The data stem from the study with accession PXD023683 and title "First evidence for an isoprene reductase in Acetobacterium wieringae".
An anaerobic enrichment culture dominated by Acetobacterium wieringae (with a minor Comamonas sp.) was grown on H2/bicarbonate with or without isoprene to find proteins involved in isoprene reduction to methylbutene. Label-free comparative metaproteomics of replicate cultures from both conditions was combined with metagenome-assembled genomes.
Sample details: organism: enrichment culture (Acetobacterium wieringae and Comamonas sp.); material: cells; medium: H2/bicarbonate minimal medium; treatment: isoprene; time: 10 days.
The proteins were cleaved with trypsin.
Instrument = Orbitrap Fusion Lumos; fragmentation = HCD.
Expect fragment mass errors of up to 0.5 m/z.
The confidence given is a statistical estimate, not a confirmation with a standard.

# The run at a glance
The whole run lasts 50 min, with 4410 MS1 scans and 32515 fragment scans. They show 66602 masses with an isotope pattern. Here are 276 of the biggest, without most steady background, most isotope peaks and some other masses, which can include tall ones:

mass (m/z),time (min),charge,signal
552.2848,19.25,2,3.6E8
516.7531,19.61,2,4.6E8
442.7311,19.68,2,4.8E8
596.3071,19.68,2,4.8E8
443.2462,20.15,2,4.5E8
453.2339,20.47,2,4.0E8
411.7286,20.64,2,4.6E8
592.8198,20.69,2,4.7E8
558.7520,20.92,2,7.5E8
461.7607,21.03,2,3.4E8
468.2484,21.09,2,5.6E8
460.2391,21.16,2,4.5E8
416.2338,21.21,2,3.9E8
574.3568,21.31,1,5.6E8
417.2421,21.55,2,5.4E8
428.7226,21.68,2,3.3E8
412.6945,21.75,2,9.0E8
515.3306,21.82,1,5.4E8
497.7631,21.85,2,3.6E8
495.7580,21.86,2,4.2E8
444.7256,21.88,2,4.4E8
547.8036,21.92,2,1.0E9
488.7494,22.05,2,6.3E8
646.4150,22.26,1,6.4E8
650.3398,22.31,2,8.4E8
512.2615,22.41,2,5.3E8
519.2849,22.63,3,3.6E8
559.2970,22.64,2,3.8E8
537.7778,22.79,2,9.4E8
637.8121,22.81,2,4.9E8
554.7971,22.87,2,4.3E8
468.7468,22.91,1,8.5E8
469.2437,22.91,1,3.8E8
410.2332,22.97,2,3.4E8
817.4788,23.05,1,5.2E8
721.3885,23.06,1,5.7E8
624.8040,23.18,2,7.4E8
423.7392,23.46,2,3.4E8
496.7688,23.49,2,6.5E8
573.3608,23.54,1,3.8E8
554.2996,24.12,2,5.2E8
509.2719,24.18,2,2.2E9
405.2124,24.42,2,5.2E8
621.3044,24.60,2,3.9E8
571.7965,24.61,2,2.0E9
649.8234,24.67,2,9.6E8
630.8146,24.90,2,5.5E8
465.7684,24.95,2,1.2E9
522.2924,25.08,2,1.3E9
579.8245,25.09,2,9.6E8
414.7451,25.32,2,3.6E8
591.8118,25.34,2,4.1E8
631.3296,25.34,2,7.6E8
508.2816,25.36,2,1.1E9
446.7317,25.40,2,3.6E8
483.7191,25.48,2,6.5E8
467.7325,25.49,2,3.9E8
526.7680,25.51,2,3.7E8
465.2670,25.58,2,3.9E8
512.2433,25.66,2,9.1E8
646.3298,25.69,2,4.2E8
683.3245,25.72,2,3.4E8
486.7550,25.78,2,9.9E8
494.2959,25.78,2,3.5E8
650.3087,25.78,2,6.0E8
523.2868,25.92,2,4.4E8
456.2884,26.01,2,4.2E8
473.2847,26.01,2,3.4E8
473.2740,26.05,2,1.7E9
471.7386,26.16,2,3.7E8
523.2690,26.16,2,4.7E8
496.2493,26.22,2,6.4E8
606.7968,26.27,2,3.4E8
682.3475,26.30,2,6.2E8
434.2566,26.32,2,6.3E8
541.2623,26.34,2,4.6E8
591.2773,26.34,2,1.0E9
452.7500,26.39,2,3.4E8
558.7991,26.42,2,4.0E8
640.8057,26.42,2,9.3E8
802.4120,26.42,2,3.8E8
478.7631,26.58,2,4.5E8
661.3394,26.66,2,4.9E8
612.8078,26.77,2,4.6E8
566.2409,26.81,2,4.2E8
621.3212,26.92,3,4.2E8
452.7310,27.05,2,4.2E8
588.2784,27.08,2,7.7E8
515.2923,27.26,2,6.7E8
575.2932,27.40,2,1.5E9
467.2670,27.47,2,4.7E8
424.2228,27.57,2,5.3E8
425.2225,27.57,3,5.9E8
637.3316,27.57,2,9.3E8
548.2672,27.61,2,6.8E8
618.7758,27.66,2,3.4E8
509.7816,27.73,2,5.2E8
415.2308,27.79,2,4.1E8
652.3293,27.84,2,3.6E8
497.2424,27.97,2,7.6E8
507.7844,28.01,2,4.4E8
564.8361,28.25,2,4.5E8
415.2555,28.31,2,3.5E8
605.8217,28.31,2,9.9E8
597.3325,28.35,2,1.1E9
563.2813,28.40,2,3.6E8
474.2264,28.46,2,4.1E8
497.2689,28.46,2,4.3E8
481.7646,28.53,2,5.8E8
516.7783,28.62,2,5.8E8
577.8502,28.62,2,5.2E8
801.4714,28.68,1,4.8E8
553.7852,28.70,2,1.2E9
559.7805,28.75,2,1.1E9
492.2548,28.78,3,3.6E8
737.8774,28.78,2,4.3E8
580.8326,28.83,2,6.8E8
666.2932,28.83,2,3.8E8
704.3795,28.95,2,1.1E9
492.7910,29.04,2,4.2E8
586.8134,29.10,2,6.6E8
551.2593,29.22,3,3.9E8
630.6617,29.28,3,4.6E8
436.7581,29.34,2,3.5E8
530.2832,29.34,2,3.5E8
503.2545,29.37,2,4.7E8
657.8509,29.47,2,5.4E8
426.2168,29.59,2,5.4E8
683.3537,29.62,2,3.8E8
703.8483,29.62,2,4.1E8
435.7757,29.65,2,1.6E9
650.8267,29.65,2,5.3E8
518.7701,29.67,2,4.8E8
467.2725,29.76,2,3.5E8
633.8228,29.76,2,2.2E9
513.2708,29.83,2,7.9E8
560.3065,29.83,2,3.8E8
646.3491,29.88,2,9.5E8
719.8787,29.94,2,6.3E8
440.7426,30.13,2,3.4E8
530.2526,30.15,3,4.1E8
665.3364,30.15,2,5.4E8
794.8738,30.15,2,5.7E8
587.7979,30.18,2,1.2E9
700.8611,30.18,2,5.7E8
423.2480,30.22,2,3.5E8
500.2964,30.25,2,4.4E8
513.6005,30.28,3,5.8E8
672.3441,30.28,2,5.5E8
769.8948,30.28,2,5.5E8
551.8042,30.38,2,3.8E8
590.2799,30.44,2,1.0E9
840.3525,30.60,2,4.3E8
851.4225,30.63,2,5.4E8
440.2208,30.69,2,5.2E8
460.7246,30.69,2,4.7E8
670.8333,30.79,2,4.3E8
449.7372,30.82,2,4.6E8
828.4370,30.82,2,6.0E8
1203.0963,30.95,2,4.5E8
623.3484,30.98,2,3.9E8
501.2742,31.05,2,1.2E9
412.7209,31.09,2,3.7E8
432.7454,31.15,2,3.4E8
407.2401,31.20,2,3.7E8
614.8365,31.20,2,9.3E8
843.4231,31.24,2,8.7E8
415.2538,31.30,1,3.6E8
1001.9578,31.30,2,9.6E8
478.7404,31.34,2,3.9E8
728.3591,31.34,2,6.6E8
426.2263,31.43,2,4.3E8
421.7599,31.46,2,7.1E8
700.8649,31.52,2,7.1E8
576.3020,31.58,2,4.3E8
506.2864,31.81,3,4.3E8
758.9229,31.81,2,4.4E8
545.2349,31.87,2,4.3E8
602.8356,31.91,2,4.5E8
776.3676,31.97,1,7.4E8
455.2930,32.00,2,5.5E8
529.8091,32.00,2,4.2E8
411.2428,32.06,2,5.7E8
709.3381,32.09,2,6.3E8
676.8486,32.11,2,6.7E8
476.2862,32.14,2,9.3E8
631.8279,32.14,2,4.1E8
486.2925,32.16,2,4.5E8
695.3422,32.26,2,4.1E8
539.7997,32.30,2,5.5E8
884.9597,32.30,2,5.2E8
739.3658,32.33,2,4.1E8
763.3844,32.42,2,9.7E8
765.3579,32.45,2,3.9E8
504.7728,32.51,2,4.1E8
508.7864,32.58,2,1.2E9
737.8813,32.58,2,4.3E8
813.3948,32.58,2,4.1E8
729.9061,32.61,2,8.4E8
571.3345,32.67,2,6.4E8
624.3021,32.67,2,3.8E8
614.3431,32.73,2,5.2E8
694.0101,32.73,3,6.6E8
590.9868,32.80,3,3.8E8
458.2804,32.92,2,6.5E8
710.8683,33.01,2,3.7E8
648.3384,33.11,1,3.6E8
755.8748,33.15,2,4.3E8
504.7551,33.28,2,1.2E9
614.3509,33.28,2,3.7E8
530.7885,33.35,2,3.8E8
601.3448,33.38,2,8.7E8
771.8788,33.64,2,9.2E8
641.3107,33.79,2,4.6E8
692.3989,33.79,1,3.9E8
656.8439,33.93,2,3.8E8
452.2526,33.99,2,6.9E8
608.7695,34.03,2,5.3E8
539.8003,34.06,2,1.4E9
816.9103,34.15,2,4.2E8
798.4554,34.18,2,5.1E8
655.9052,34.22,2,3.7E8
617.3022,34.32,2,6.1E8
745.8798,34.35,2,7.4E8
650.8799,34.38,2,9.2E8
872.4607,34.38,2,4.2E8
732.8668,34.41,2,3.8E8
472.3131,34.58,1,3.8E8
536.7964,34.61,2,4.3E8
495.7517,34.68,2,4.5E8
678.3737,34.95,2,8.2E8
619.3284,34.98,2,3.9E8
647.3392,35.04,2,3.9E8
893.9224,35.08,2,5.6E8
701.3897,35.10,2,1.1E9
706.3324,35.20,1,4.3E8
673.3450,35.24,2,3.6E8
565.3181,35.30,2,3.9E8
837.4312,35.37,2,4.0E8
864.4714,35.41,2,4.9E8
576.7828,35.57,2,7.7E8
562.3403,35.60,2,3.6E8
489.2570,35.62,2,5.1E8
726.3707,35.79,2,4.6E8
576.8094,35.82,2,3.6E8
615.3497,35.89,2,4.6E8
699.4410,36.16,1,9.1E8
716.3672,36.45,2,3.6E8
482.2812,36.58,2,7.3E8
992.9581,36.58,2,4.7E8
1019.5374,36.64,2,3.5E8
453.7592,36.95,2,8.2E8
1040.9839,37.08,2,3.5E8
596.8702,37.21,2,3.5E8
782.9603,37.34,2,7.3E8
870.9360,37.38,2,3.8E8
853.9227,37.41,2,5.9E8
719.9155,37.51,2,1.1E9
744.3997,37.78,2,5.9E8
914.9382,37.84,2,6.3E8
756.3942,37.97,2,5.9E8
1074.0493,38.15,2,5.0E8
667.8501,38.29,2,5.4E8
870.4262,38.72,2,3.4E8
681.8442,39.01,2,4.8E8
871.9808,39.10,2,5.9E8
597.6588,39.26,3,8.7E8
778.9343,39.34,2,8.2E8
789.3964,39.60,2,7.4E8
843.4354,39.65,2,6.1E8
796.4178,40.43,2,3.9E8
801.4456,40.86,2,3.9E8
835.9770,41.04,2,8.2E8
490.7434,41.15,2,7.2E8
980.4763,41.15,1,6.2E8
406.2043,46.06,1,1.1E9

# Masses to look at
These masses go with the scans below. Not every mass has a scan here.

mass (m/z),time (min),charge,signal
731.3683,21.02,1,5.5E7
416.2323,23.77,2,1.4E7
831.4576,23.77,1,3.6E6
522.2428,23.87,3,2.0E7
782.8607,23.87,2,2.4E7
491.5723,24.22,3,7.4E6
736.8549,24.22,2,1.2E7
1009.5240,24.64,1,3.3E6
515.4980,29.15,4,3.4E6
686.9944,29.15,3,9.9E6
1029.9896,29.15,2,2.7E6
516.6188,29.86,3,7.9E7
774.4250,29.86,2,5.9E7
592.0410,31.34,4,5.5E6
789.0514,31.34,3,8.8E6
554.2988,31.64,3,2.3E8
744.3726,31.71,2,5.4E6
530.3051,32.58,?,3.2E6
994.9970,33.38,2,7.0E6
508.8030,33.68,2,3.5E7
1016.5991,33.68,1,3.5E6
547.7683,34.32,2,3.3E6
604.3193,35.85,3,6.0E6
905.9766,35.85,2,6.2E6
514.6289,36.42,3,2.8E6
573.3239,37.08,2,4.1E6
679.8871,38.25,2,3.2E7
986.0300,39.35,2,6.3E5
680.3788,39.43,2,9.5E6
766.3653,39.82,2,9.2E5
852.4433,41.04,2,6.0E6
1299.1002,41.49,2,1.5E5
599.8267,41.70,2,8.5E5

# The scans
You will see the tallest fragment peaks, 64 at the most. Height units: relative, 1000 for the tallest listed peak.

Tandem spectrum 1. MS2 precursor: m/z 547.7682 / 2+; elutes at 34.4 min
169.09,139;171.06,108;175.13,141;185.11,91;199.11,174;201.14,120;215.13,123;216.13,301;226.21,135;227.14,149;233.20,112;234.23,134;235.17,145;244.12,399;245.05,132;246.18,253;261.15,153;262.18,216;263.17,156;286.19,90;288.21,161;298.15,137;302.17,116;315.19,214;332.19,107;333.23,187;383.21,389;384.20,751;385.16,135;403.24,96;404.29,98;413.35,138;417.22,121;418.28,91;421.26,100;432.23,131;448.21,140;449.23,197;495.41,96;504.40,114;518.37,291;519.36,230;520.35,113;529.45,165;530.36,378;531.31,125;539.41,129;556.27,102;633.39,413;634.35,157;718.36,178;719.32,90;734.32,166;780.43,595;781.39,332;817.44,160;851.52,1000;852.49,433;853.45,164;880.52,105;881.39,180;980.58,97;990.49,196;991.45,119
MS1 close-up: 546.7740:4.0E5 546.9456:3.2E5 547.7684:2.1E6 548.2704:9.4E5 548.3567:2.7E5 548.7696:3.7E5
Sequence: NEAFDMVIR 99%
Fragment assignments: 175.13 [y1]; 216.13 [a2]; 226.21 [b2-H2O]; 227.14 [b2-NH3]; 244.12 [b2]; 288.21 [y2]; 298.15 [b3-NH3]; 315.19 [b3]; 518.37 [y4]; 633.39 [y5]; 634.35 [y5 iso1]; 780.43 [y6]; 781.39 [y6 iso1]; 851.52 [y7]; 852.49 [y7 iso1]; 980.58 [y8]

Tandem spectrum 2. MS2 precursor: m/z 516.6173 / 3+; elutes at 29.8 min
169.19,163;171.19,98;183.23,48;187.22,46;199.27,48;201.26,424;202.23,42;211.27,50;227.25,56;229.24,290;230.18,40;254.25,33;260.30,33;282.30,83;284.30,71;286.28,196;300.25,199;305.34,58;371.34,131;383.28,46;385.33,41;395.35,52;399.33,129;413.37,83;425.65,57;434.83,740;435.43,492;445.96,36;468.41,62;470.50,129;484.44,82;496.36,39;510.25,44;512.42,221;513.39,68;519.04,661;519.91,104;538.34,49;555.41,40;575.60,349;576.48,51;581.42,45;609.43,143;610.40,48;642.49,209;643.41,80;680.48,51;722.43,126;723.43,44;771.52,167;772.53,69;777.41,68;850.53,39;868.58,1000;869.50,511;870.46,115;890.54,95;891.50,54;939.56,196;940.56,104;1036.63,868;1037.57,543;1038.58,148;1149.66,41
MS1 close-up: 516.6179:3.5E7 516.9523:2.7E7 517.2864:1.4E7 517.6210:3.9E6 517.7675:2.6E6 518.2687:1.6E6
Sequence: VEGILPAPESSHAIK 99%
Fragment assignments: 201.26 [a2]; 211.27 [b2-H2O]; 229.24 [b2]; 260.30 [y2]; 286.28 [b3]; 371.34 [a4]; 399.33 [b4]; 434.83 [y8++]; 468.41 [y4]; 470.50 [y9++]; 484.44 [a5]; 512.42 [b5]; 513.39 [b5 iso1]; 519.04 [y10++]; 555.41 [y5]; 575.60 [y11++]; 581.42 [a6]; 609.43 [b6 or b12++]; 642.49 [y6]; 643.41 [y6 iso1]; 680.48 [b7]; 771.52 [y7]; 772.53 [y7 iso1]; 777.41 [b8]; 850.53 [y8-H2O]; 868.58 [y8]; 869.50 [y8 iso1]; 939.56 [y9]; 940.56 [y9 iso1]; 1036.63 [y10]; 1037.57 [y10 iso1]; 1149.66 [y11]

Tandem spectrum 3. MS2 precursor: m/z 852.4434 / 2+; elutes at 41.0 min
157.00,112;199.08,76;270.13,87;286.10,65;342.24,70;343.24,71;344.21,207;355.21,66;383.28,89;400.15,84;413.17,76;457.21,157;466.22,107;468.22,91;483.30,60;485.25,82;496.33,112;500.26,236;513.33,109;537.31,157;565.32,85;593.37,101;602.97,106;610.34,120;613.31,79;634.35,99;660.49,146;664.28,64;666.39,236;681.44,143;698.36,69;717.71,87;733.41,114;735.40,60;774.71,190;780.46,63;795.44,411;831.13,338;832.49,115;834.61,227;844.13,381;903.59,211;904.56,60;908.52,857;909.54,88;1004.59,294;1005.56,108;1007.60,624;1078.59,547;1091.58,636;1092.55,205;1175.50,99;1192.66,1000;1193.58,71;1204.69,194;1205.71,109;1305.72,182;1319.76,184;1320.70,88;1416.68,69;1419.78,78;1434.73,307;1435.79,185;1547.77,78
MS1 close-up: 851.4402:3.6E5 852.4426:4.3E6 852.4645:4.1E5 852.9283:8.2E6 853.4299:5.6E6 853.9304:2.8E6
Sequence: (+43.01)-LIDDLSTAVVRDESK 75%
Fragment assignments: 157.00 [b1]; 270.13 [b2]; 483.30 [b4-NH3]; 500.26 [b4]; 537.31 [y10-H2O++]; 602.97 [y11++]; 613.31 [b5]; 634.35 [y5]; 660.49 [y12++]; 733.41 [y6]; 774.71 [y14++]; 832.49 [y7]; 903.59 [y8]; 904.56 [y8 iso1]; 1004.59 [y9]; 1005.56 [y9 iso1]; 1091.58 [y10]; 1092.55 [y10 iso1]; 1204.69 [y11]; 1205.71 [y11 iso1]; 1319.76 [y12]; 1320.70 [y12 iso1]; 1416.68 [y13-H2O]; 1434.73 [y13]; 1435.79 [y13 iso1]; 1547.77 [y14]

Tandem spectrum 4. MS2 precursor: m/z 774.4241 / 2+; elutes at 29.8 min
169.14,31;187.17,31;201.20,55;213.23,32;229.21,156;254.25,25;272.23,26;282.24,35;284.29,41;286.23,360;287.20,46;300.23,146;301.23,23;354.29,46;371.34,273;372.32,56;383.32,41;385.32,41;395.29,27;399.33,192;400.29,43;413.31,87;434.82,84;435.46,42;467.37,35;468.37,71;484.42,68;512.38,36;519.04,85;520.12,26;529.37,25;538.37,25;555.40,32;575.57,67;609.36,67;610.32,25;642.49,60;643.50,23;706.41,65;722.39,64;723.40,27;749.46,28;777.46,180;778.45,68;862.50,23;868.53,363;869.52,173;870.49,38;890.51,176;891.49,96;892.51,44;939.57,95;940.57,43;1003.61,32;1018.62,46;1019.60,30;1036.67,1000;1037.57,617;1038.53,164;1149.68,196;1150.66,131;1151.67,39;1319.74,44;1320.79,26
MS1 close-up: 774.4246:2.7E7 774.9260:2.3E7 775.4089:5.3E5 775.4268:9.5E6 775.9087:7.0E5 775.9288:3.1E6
Same neutral mass as scan 2, in a different charge state and at about the same time. Recurring here: scan 2's y6, y8, y8++, y9, y10, y10++, y11 and y11++.
Sequence: VEGILPAPESSHAIK 99%
Fragment assignments: 201.20 [a2]; 229.21 [b2]; 286.23 [b3]; 371.34 [a4]; 399.33 [b4]; 400.29 [b4 iso1]; 434.82 [y8++]; 468.37 [y4]; 484.42 [a5]; 512.38 [b5]; 519.04 [y10++]; 538.37 [y5-NH3]; 555.40 [y5]; 575.57 [y11++]; 642.49 [y6]; 643.50 [y6 iso1]; 777.46 [b8]; 778.45 [b8 iso1]; 868.53 [y8]; 869.52 [y8 iso1]; 939.57 [y9]; 940.57 [y9 iso1]; 1018.62 [y10-H2O]; 1036.67 [y10]; 1037.57 [y10 iso1]; 1149.68 [y11]; 1150.66 [y11 iso1]; 1319.74 [y13]; 1320.79 [y13 iso1]

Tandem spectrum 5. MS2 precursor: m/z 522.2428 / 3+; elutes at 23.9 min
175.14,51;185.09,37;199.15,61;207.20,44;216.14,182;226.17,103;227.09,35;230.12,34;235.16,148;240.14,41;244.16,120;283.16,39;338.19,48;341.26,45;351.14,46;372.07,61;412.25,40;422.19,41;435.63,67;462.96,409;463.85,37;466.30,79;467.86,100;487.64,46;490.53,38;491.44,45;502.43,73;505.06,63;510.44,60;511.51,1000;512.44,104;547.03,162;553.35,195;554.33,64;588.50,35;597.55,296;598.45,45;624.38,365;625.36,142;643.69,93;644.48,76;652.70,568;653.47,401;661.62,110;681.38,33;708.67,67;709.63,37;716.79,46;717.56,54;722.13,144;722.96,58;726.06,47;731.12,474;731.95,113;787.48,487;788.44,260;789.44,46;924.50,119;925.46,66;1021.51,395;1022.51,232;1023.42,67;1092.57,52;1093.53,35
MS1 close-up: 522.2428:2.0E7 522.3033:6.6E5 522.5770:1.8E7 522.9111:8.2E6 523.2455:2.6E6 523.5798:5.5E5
Sequence: NEQTAPHYASGYAR 99%
Fragment assignments: 175.14 [y1]; 216.14 [a2]; 226.17 [b2-H2O]; 244.16 [b2]; 462.96 [y8++]; 466.30 [y4]; 511.51 [y9++]; 547.03 [y10++]; 553.35 [y5]; 554.33 [y5 iso1]; 597.55 [y11++]; 624.38 [y6]; 625.36 [y6 iso1]; 661.62 [y12++]; 726.06 [y13++]; 787.48 [y7]; 788.44 [y7 iso1]; 924.50 [y8]; 925.46 [y8 iso1]; 1021.51 [y9]; 1022.51 [y9 iso1]; 1092.57 [y10]; 1093.53 [y10 iso1]

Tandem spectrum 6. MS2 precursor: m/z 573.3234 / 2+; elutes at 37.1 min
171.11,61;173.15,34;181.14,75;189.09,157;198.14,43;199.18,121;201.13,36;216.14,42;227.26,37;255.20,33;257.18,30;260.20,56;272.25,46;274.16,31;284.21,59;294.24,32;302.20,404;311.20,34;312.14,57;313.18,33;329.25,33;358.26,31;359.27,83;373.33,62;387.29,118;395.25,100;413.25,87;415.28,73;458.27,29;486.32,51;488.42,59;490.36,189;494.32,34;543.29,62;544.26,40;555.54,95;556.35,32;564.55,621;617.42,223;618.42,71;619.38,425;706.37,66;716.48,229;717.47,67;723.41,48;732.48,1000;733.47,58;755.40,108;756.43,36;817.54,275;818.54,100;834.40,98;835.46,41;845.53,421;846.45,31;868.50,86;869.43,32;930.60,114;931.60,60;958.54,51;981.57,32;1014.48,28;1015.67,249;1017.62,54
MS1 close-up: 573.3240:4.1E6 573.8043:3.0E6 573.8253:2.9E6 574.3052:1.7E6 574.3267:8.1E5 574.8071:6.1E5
Sequence: QSLTVEDLLK 99%
Fragment assignments: 198.14 [b2-H2O]; 199.18 [b2-NH3]; 216.14 [b2]; 260.20 [y2]; 311.20 [b3-H2O]; 312.14 [b3-NH3]; 329.25 [b3]; 373.33 [y3]; 413.25 [b4-NH3]; 488.42 [y4]; 564.55 [p-H2O++]; 617.42 [y5]; 618.42 [y5 iso1]; 716.48 [y6]; 717.47 [y6 iso1]; 755.40 [b7-H2O]; 817.54 [y7]; 818.54 [y7 iso1]; 868.50 [b8-H2O]; 930.60 [y8]; 931.60 [y8 iso1]; 981.57 [b9-H2O]; 1017.62 [y9]

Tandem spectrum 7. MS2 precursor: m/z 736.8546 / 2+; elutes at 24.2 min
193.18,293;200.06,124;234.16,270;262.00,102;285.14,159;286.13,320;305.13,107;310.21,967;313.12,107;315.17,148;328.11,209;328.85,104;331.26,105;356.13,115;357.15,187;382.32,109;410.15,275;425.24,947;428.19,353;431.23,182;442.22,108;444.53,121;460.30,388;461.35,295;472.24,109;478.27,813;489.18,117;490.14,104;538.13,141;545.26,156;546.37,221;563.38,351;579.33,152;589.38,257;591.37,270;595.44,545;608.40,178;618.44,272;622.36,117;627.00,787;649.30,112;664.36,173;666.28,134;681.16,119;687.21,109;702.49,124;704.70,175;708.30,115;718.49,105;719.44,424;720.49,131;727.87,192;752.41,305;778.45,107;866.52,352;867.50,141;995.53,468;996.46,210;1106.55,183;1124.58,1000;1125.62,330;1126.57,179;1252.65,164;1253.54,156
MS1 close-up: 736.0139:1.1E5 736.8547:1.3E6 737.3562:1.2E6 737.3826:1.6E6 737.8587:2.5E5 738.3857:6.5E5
Sequence: GYKEENYQNLSK 99%
Fragment assignments: 193.18 [a2]; 234.16 [y2]; 331.26 [b3-H2O]; 460.30 [b4-H2O]; 461.35 [y4]; 478.27 [b4]; 579.33 [a5]; 589.38 [y5]; 627.00 [y10++]; 727.87 [p-H2O++]; 752.41 [y6]; 866.52 [y7]; 867.50 [y7 iso1]; 995.53 [y8]; 996.46 [y8 iso1]; 1106.55 [y9-H2O]; 1124.58 [y9]; 1125.62 [y9 iso1]; 1252.65 [y10]; 1253.54 [y10 iso1]

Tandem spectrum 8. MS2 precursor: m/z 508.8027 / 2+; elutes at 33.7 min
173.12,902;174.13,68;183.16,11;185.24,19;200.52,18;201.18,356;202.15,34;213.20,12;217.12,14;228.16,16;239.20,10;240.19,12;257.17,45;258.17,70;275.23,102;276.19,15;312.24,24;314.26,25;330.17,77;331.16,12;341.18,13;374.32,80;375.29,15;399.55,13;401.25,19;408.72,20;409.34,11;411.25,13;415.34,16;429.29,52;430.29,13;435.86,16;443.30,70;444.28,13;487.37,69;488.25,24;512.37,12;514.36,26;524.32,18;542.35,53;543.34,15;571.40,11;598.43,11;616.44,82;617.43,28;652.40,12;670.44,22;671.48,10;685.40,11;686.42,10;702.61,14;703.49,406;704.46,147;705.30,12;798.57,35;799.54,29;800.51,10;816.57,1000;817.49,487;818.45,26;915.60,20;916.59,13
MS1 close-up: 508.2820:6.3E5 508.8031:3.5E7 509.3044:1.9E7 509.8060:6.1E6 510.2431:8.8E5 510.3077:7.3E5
Sequence: TVLSELVQK 99%
Fragment assignments: 173.12 [a2]; 201.18 [b2]; 257.17 [y2-H2O]; 258.17 [y2-NH3]; 275.23 [y2]; 314.26 [b3]; 374.32 [y3]; 375.29 [y3 iso1]; 408.72 [y7++]; 487.37 [y4]; 488.25 [y4 iso1]; 616.44 [y5]; 617.43 [y5 iso1]; 703.49 [y6]; 704.46 [y6 iso1]; 798.57 [y7-H2O]; 816.57 [y7]; 817.49 [y7 iso1]

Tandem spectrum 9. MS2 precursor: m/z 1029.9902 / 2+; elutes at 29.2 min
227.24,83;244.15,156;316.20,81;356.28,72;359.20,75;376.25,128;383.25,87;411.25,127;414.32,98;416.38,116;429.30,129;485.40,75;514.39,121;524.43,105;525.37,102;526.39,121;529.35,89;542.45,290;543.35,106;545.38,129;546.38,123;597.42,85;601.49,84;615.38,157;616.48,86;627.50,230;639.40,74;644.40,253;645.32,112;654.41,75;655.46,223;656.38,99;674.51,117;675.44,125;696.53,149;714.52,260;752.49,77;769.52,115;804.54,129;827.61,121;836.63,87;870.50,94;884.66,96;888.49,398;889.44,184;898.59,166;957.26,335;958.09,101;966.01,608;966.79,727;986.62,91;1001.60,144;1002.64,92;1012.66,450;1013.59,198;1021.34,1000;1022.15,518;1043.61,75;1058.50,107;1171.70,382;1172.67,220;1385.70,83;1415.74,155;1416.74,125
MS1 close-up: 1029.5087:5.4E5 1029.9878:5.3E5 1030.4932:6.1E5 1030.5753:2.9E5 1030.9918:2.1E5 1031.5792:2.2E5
Sequence: ERGWDEDGIPTEERLEK 90%
Fragment assignments: 529.35 [b4]; 545.38 [y4]; 644.40 [b5]; 645.32 [b5 iso1]; 674.51 [y5]; 870.50 [b7-H2O]; 888.49 [b7]; 889.44 [b7 iso1]; 957.26 [b16++]; 1001.60 [y8]; 1002.64 [y8 iso1]; 1021.34 [p-H2O++]; 1058.50 [b9]; 1171.70 [y10]; 1172.67 [y10 iso1]; 1385.70 [b12]; 1415.74 [y12]; 1416.74 [y12 iso1]

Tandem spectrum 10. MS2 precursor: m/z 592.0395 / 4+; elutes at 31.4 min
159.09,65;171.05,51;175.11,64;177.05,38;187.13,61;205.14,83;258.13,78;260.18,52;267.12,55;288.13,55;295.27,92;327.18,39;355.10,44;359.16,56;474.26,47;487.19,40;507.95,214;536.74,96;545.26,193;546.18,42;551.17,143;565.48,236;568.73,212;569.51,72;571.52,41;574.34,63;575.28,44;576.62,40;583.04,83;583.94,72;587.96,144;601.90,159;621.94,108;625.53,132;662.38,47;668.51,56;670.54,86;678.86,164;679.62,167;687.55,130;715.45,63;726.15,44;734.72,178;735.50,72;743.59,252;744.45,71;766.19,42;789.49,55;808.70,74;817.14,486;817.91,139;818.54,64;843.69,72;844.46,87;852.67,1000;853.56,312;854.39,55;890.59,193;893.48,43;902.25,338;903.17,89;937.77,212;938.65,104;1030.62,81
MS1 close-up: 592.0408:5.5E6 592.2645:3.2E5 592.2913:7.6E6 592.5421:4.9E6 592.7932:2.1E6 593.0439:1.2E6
Sequence: FGTGEAVAFENIDKAPEERER 99%
Fragment assignments: 175.11 [y1]; 177.05 [a2]; 187.13 [b2-H2O]; 205.14 [b2]; 288.13 [b3-H2O]; 295.27 [y4++]; 474.26 [b5-H2O]; 507.95 [y8++]; 545.26 [b6-H2O or y13+++]; 565.48 [y9++]; 568.73 [y14+++]; 601.90 [y15+++]; 621.94 [y10++]; 625.53 [y16+++]; 662.38 [b7]; 678.86 [y11++]; 687.55 [y18+++]; 743.59 [y12++]; 817.14 [y13++]; 852.67 [y14++]; 902.25 [y15++]; 937.77 [y16++]; 1030.62 [y18++]

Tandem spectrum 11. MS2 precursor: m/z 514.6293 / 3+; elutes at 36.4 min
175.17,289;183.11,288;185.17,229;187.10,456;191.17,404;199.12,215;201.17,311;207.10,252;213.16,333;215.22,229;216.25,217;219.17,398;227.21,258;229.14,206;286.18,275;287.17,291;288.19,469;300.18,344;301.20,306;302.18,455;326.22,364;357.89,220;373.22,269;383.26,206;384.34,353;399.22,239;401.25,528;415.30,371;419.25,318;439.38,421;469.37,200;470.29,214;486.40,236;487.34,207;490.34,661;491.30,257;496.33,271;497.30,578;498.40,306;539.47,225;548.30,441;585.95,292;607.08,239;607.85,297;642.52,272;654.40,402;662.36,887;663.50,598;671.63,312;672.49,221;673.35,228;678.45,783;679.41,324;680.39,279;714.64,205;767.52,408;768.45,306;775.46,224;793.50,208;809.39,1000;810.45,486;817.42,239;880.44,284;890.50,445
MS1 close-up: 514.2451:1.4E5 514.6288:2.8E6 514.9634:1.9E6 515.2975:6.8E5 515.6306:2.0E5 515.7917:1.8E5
Sequence: ISKPIIDLNEMIR 99%
Fragment assignments: 175.17 [y1]; 183.11 [b2-H2O]; 201.17 [b2]; 288.19 [y2]; 384.34 [b7++]; 401.25 [y3-H2O]; 419.25 [y3]; 539.47 [b5]; 548.30 [y4]; 662.36 [y5]; 671.63 [y11++]; 767.52 [b7]; 775.46 [y6]; 880.44 [b8]; 890.50 [y7]

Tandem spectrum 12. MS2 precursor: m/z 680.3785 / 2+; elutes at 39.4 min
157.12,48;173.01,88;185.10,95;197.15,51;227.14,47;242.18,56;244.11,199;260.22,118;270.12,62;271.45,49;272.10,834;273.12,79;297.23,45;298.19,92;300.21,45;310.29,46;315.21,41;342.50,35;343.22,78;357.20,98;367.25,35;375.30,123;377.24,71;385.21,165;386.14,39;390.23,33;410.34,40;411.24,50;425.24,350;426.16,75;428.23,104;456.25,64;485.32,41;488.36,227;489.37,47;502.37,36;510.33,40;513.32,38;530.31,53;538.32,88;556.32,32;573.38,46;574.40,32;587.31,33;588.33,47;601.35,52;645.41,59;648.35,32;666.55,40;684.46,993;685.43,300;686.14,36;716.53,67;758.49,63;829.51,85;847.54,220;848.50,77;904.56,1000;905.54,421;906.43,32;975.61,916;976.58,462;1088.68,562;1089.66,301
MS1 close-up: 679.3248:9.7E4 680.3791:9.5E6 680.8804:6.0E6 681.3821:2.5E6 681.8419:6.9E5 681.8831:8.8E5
Sequence: N(+0.98)GVLAGYPVLDLK 98%
Fragment assignments: 173.01 [b2]; 242.18 [y2-H2O]; 244.11 [a3]; 260.22 [y2]; 272.10 [b3]; 357.20 [a4 or y3-H2O]; 367.25 [b4-H2O]; 375.30 [y3]; 385.21 [b4]; 386.14 [b4 iso1]; 428.23 [a5]; 456.25 [b5]; 485.32 [a6]; 488.36 [y4]; 489.37 [y4 iso1]; 513.32 [b6]; 587.31 [y5]; 648.35 [a7]; 666.55 [y6-H2O]; 684.46 [y6]; 685.43 [y6 iso1]; 829.51 [y7-H2O]; 847.54 [y7]; 848.50 [y7 iso1]; 904.56 [y8]; 905.54 [y8 iso1]; 975.61 [y9]; 976.58 [y9 iso1]; 1088.68 [y10]; 1089.66 [y10 iso1]

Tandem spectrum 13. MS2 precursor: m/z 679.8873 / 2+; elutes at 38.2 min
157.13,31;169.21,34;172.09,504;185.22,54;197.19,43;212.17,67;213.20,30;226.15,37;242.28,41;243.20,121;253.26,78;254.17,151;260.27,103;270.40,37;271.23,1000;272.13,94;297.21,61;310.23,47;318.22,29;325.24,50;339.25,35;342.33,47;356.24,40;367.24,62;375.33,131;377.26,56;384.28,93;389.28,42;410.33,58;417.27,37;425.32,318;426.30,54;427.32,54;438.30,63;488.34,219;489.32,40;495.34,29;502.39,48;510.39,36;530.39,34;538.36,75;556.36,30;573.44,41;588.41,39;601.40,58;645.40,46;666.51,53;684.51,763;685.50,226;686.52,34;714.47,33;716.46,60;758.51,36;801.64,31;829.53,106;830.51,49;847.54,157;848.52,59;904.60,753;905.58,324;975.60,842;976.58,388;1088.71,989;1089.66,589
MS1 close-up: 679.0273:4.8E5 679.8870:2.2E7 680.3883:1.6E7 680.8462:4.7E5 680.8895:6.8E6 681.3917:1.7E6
Against scan 12, this peptide measures about 0.98 Da lighter. Shared peaks include that scan's y2, y3, y4, y6, y7, y8, y9 and y10.
Sequence: NGVLAGYPVLDLK 99%
Fragment assignments: 172.09 [b2]; 242.28 [y2-H2O]; 243.20 [a3 or y2-NH3]; 253.26 [b3-H2O]; 254.17 [b3-NH3]; 260.27 [y2]; 271.23 [b3]; 356.24 [a4]; 367.24 [b4-NH3]; 375.33 [y3]; 384.28 [b4]; 427.32 [a5]; 438.30 [b5-NH3]; 488.34 [y4]; 489.32 [y4 iso1]; 495.34 [b6-NH3]; 666.51 [y6-H2O]; 684.51 [y6]; 685.50 [y6 iso1]; 829.53 [y7-H2O]; 847.54 [y7]; 848.52 [y7 iso1]; 904.60 [y8]; 905.58 [y8 iso1]; 975.60 [y9]; 976.58 [y9 iso1]; 1088.71 [y10]; 1089.66 [y10 iso1]

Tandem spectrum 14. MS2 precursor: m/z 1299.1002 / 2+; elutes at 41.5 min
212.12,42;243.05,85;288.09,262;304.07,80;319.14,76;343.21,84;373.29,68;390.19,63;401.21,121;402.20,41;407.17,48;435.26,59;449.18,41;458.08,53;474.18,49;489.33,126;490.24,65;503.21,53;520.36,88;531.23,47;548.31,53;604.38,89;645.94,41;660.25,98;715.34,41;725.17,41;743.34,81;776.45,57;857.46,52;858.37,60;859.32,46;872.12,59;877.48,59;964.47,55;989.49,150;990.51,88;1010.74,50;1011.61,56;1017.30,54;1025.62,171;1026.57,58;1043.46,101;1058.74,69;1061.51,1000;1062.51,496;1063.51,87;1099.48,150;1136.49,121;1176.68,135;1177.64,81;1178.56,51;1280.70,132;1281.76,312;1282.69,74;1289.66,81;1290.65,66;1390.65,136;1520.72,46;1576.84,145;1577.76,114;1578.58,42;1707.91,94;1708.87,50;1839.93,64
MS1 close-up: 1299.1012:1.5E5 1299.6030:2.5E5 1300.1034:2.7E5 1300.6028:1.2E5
Sequence: GVMIFPNMMGETLDPSTGDDGLTAK 99%
Fragment assignments: 288.09 [b3]; 319.14 [y3]; 373.29 [a4]; 401.21 [b4]; 402.20 [b4 iso1]; 489.33 [y5]; 520.36 [a5]; 548.31 [b5]; 604.38 [y6]; 776.45 [y8]; 877.48 [y9]; 964.47 [y10]; 1025.62 [y20++]; 1043.46 [y11-H2O]; 1061.51 [y11]; 1062.51 [y11 iso1]; 1099.48 [y21++]; 1176.68 [y12]; 1177.64 [y12 iso1]; 1280.70 [a12]; 1289.66 [y13]; 1390.65 [y14]; 1576.84 [y16]; 1577.76 [y16 iso1]; 1707.91 [y17]; 1708.87 [y17 iso1]

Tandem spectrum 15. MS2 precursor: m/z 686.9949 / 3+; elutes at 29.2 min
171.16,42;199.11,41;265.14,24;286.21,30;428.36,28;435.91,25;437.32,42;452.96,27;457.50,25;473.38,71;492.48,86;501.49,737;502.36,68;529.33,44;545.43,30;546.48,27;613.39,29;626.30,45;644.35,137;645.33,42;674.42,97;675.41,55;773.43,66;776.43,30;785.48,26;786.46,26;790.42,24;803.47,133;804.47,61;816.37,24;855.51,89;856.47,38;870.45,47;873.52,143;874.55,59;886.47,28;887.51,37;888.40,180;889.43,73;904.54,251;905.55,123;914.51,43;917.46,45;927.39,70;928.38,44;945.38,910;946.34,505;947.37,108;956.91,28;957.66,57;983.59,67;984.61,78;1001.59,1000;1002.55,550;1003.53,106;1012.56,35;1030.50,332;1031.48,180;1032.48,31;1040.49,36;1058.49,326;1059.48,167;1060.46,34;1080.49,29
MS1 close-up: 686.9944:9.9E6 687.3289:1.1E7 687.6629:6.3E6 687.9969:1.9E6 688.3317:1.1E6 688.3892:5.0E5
The same neutral mass as scan 9, in a different charge state and at about the same time. Recurring here: that scan's b4, b5, b7, b9, y4, y5 and y8.
Sequence: ERGWDEDGIPTEERLEK 99%
Fragment assignments: 265.14 [b4++]; 286.21 [b2]; 473.38 [b8++]; 492.48 [y8-H2O++]; 501.49 [y8++]; 529.33 [b4]; 545.43 [y4]; 626.30 [b5-H2O]; 644.35 [b5]; 645.33 [b5 iso1]; 674.42 [y5]; 675.41 [y5 iso1]; 773.43 [b6]; 785.48 [y6-H2O]; 786.46 [y6-NH3]; 803.47 [y6]; 804.47 [y6 iso1]; 870.45 [b7-H2O]; 886.47 [y7-H2O]; 888.40 [b7]; 889.43 [b7 iso1]; 904.54 [y7]; 905.55 [y7 iso1]; 927.39 [b8-H2O]; 945.38 [b8]; 946.34 [b8 iso1]; 983.59 [y8-H2O]; 1001.59 [y8]; 1002.55 [y8 iso1]; 1040.49 [b9-H2O]; 1058.49 [b9]; 1059.48 [b9 iso1]

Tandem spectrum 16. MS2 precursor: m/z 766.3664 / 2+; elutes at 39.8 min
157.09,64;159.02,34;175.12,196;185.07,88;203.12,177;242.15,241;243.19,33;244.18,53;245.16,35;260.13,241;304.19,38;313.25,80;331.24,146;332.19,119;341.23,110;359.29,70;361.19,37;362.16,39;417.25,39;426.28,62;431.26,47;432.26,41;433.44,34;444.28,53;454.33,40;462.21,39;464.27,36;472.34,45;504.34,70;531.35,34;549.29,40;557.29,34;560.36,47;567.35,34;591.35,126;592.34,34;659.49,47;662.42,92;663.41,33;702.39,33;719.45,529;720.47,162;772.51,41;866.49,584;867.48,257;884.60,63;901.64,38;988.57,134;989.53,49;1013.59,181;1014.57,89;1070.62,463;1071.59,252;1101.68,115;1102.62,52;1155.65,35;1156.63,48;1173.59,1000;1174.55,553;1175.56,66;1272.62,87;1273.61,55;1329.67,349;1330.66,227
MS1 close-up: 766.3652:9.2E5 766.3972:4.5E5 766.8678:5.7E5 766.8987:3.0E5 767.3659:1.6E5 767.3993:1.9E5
Sequence: TTGVCGFFGASSIER 99%
Fragment assignments: 157.09 [y1-H2O]; 175.12 [y1 or a2]; 185.07 [b2-H2O]; 203.12 [b2]; 242.15 [b3-H2O]; 260.13 [b3]; 304.19 [y2]; 331.24 [a4]; 341.23 [b4-H2O]; 359.29 [b4]; 417.25 [y3]; 444.28 [b5-H2O]; 462.21 [b5]; 504.34 [y4]; 591.35 [y5]; 592.34 [y5 iso1]; 662.42 [y6]; 663.41 [y6 iso1]; 702.39 [y7-NH3]; 719.45 [y7]; 720.47 [y7 iso1]; 866.49 [y8]; 867.48 [y8 iso1]; 1013.59 [y9]; 1014.57 [y9 iso1]; 1070.62 [y10]; 1071.59 [y10 iso1]; 1155.65 [y11-H2O]; 1156.63 [y11-NH3]; 1173.59 [y11]; 1174.55 [y11 iso1]; 1272.62 [y12]; 1273.61 [y12 iso1]; 1329.67 [y13]; 1330.66 [y13 iso1]

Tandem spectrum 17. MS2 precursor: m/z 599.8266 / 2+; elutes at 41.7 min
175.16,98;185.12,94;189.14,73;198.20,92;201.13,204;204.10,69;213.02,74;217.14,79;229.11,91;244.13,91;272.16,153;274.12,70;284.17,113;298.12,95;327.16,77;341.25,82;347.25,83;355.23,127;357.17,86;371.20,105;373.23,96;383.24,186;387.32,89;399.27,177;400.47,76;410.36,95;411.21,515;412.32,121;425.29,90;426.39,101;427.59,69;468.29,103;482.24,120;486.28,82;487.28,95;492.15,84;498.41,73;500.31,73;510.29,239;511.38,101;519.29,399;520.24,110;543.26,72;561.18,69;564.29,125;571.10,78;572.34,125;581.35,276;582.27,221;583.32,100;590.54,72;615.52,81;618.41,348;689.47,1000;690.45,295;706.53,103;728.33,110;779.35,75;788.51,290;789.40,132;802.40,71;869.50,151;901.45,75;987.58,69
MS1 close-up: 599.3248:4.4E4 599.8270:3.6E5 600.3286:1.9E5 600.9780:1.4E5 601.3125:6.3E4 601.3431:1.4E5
Sequence: (-17.03)-QWLVAVGDTVK 99%
Fragment assignments: 298.12 [b2]; 347.25 [y3]; 383.24 [a3]; 411.21 [b3]; 412.32 [b3 iso1]; 482.24 [a4]; 510.29 [b4]; 511.38 [b4 iso1]; 519.29 [y5]; 520.24 [y5 iso1]; 564.29 [b5-NH3]; 581.35 [b5]; 618.41 [y6]; 689.47 [y7]; 690.45 [y7 iso1]; 788.51 [y8]; 789.40 [y8 iso1]; 901.45 [y9]

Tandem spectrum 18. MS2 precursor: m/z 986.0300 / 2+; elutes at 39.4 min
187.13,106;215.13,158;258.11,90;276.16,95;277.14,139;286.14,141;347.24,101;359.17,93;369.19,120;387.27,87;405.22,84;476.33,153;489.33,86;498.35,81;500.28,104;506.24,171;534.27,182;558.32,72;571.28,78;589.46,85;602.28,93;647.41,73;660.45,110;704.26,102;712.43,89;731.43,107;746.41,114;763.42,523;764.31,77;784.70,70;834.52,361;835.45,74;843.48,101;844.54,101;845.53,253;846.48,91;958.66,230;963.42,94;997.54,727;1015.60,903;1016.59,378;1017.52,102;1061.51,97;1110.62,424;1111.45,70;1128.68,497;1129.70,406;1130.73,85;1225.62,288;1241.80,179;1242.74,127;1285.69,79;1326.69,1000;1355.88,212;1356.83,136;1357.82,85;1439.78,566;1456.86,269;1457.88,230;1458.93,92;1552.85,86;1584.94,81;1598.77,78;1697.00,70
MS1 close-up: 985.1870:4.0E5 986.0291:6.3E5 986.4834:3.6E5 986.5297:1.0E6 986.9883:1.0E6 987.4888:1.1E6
Sequence: DVATQTNLLGLNAAIEATR 99%
Fragment assignments: 187.13 [a2]; 215.13 [b2]; 258.11 [a3]; 276.16 [y2]; 286.14 [b3]; 347.24 [y3]; 359.17 [a4]; 369.19 [b4-H2O]; 387.27 [b4]; 476.33 [y4]; 498.35 [b5-NH3]; 571.28 [y5-H2O]; 589.46 [y5]; 660.45 [y6]; 712.43 [b7-H2O]; 731.43 [y7]; 834.52 [y16-H2O++]; 843.48 [b8]; 845.53 [y8]; 846.48 [y8 iso1]; 958.66 [y9]; 1015.60 [y10]; 1016.59 [y10 iso1]; 1128.68 [y11]; 1129.70 [y11 iso1]; 1241.80 [y12]; 1242.74 [y12 iso1]; 1355.88 [y13]; 1356.83 [y13 iso1]; 1456.86 [y14]; 1457.88 [y14 iso1]; 1584.94 [y15]

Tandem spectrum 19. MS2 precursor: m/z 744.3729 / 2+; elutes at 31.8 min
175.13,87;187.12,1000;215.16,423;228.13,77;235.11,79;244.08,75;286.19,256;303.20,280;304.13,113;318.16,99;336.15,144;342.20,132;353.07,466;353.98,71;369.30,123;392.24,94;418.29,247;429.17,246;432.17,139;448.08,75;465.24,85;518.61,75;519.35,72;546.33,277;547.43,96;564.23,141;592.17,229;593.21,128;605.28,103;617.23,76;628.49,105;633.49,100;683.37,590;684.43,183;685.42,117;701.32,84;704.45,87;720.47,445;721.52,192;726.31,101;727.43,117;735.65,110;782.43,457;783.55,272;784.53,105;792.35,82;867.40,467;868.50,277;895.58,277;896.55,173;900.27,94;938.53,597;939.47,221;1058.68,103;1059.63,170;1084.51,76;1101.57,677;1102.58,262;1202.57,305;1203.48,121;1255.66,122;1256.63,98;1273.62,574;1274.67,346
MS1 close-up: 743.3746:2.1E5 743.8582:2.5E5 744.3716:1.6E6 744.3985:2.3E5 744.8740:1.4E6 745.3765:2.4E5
Sequence: TIATYAFSNTN(+0.98)GVK 98%
Fragment assignments: 187.12 [a2]; 215.16 [b2]; 228.13 [y2-H2O]; 286.19 [b3]; 303.20 [y3]; 369.30 [b4-H2O]; 418.29 [y4]; 519.35 [y5]; 628.49 [y12-H2O++]; 720.47 [y7]; 721.52 [y7 iso1]; 735.65 [p-H2O++]; 867.40 [y8]; 868.50 [y8 iso1]; 938.53 [y9]; 939.47 [y9 iso1]; 1084.51 [y10-NH3]; 1101.57 [y10]; 1102.58 [y10 iso1]; 1202.57 [y11]; 1203.48 [y11 iso1]; 1255.66 [y12-H2O]; 1273.62 [y12]; 1274.67 [y12 iso1]

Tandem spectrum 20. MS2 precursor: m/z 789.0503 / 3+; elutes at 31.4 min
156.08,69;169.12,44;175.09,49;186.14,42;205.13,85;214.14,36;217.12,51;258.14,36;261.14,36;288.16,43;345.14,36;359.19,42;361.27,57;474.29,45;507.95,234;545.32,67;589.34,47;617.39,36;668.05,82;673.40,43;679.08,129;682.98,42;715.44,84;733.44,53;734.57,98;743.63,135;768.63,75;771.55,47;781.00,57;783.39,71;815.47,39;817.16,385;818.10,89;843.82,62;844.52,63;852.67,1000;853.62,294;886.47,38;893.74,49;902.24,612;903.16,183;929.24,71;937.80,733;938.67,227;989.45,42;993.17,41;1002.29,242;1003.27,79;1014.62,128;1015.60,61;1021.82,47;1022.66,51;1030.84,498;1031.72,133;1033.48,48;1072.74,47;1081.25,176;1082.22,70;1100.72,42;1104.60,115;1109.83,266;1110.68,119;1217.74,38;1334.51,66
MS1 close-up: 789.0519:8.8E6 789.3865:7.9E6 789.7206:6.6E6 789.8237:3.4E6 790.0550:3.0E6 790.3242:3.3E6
The same neutral mass as scan 10, at another charge and at about the same time. Recurring here: that scan's y8++, y11++, y12++, y13++, y14++, y15++, y16++ and y18++.
Sequence: FGTGEAVAFENIDKAPEERER 99%
Fragment assignments: 175.09 [y1]; 205.13 [b2]; 288.16 [b3-H2O]; 345.14 [b4-H2O]; 474.29 [b5-H2O]; 507.95 [y8++]; 589.34 [y4]; 679.08 [y11++]; 733.44 [b8]; 734.57 [y12-H2O++ or y20-NH3+++]; 743.63 [y12++]; 817.16 [y13++]; 852.67 [y14++]; 886.47 [y7]; 902.24 [y15++]; 937.80 [y16++]; 1002.29 [y17++]; 1014.62 [y8]; 1015.60 [y8 iso1]; 1030.84 [y18++]; 1081.25 [y19++]; 1109.83 [y20++]

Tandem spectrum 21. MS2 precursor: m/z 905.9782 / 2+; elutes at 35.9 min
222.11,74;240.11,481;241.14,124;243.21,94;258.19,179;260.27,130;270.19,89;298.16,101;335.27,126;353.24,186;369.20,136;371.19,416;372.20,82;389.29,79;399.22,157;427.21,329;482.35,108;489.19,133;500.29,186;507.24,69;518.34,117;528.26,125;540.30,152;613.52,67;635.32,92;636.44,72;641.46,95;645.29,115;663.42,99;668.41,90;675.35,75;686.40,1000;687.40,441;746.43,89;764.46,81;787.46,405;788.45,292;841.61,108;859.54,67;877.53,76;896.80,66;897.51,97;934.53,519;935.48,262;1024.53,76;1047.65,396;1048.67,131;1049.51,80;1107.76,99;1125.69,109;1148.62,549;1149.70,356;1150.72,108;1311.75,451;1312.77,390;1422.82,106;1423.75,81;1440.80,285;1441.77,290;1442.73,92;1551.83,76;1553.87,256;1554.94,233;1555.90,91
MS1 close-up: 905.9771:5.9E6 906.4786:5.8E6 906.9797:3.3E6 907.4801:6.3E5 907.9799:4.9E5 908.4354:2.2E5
Sequence: EKLEYTLFTPAEEIK 99%
Fragment assignments: 240.11 [b2-H2O]; 243.21 [y2-NH3]; 258.19 [b2]; 260.27 [y2]; 353.24 [b3-H2O]; 371.19 [b3]; 389.29 [y3]; 482.35 [b4-H2O]; 500.29 [b4]; 518.34 [y4]; 635.32 [a5]; 645.29 [b5-H2O]; 663.42 [b5]; 668.41 [y6-H2O]; 686.40 [y6]; 687.40 [y6 iso1]; 746.43 [b6-H2O]; 764.46 [b6]; 787.46 [y7]; 841.61 [y14++]; 859.54 [b7-H2O]; 877.53 [b7]; 934.53 [y8]; 935.48 [y8 iso1]; 1024.53 [b8]; 1047.65 [y9]; 1048.67 [y9 iso1]; 1125.69 [b9]; 1148.62 [y10]; 1149.70 [y10 iso1]; 1311.75 [y11]; 1312.77 [y11 iso1]; 1422.82 [b12]; 1440.80 [y12]; 1441.77 [y12 iso1]; 1551.83 [b13]; 1553.87 [y13]; 1554.94 [y13 iso1]

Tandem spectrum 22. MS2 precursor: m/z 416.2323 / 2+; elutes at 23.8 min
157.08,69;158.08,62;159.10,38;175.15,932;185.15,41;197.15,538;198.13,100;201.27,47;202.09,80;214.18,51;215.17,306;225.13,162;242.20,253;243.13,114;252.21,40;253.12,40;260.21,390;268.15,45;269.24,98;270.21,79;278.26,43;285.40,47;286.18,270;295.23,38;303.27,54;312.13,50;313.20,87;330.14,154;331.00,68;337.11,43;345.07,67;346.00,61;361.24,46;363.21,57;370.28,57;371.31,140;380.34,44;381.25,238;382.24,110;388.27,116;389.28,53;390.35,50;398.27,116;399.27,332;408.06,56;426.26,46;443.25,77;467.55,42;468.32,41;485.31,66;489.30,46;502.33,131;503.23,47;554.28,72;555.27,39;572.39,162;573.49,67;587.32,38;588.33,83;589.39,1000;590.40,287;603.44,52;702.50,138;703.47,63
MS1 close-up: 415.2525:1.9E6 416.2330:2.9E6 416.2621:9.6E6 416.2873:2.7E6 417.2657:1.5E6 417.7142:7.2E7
Sequence: EISNQLK 85%
Fragment assignments: 215.17 [a2]; 225.13 [b2-H2O]; 242.20 [y2-H2O]; 243.13 [b2]; 260.21 [y2]; 312.13 [b3-H2O]; 313.20 [b3-NH3]; 330.14 [b3]; 370.28 [y3-H2O]; 371.31 [y3-NH3]; 388.27 [y3]; 426.26 [b4-H2O]; 485.31 [y4-NH3]; 502.33 [y4]; 503.23 [y4 iso1]; 554.28 [b5-H2O]; 572.39 [b5 or y5-NH3]; 589.39 [y5]; 590.40 [y5 iso1]; 702.50 [y6]; 703.47 [y6 iso1]

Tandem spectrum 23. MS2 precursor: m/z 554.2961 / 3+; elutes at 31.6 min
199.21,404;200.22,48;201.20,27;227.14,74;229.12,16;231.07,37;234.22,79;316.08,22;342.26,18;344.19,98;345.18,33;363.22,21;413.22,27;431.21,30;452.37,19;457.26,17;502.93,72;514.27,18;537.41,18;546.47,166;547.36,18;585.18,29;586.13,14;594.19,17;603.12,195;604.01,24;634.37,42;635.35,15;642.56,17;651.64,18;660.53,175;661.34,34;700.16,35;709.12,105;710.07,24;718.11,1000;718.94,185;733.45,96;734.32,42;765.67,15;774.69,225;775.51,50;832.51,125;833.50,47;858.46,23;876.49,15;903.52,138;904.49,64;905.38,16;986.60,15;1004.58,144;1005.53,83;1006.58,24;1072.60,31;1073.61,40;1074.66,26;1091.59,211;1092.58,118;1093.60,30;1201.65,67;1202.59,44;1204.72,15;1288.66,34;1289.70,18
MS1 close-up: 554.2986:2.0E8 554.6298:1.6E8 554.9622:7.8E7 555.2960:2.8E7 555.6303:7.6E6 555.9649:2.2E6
Sequence: LIDDLSTAVVRDESK 99%
Fragment assignments: 199.21 [a2]; 227.14 [b2]; 234.22 [y2]; 342.26 [b3]; 363.22 [y3]; 457.26 [b4]; 502.93 [y9++]; 546.47 [y10++]; 603.12 [y11++]; 634.37 [y5]; 635.35 [y5 iso1]; 660.53 [y12++]; 709.12 [y13-H2O++]; 718.11 [y13++]; 733.45 [y6]; 734.32 [y6 iso1]; 774.69 [y14++]; 832.51 [y7]; 833.50 [y7 iso1]; 903.52 [y8]; 904.49 [y8 iso1]; 1004.58 [y9]; 1005.53 [y9 iso1]; 1073.61 [y10-H2O]; 1074.66 [y10-H2O iso1]; 1091.59 [y10]; 1092.58 [y10 iso1]; 1204.72 [y11]

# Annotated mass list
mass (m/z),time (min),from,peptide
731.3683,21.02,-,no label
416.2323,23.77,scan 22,EISNQLK
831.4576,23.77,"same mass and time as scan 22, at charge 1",EISNQLK
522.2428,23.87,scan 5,NEQTAPHYASGYAR
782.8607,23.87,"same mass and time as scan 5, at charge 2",NEQTAPHYASGYAR
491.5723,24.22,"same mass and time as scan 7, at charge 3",GYKEENYQNLSK
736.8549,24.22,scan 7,GYKEENYQNLSK
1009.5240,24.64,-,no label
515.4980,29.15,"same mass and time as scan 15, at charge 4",ERGWDEDGIPTEERLEK
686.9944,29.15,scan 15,ERGWDEDGIPTEERLEK
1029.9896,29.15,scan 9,ERGWDEDGIPTEERLEK
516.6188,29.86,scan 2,VEGILPAPESSHAIK
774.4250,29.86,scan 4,VEGILPAPESSHAIK
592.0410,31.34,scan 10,FGTGEAVAFENIDKAPEERER
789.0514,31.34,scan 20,FGTGEAVAFENIDKAPEERER
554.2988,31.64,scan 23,LIDDLSTAVVRDESK
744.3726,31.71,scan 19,TIATYAFSNTN(+0.98)GVK
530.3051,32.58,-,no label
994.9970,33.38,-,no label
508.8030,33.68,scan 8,TVLSELVQK
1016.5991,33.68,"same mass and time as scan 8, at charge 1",TVLSELVQK
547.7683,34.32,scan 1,NEAFDMVIR
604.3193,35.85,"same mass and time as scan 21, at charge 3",EKLEYTLFTPAEEIK
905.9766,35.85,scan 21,EKLEYTLFTPAEEIK
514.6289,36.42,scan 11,ISKPIIDLNEMIR
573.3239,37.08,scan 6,QSLTVEDLLK
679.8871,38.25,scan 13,NGVLAGYPVLDLK
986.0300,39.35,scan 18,DVATQTNLLGLNAAIEATR
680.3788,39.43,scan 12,N(+0.98)GVLAGYPVLDLK
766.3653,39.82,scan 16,TTGVCGFFGASSIER
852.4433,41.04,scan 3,(+43.01)-LIDDLSTAVVRDESK (uncertain)
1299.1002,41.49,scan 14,GVMIFPNMMGETLDPSTGDDGLTAK
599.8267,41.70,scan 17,(-17.03)-QWLVAVGDTVK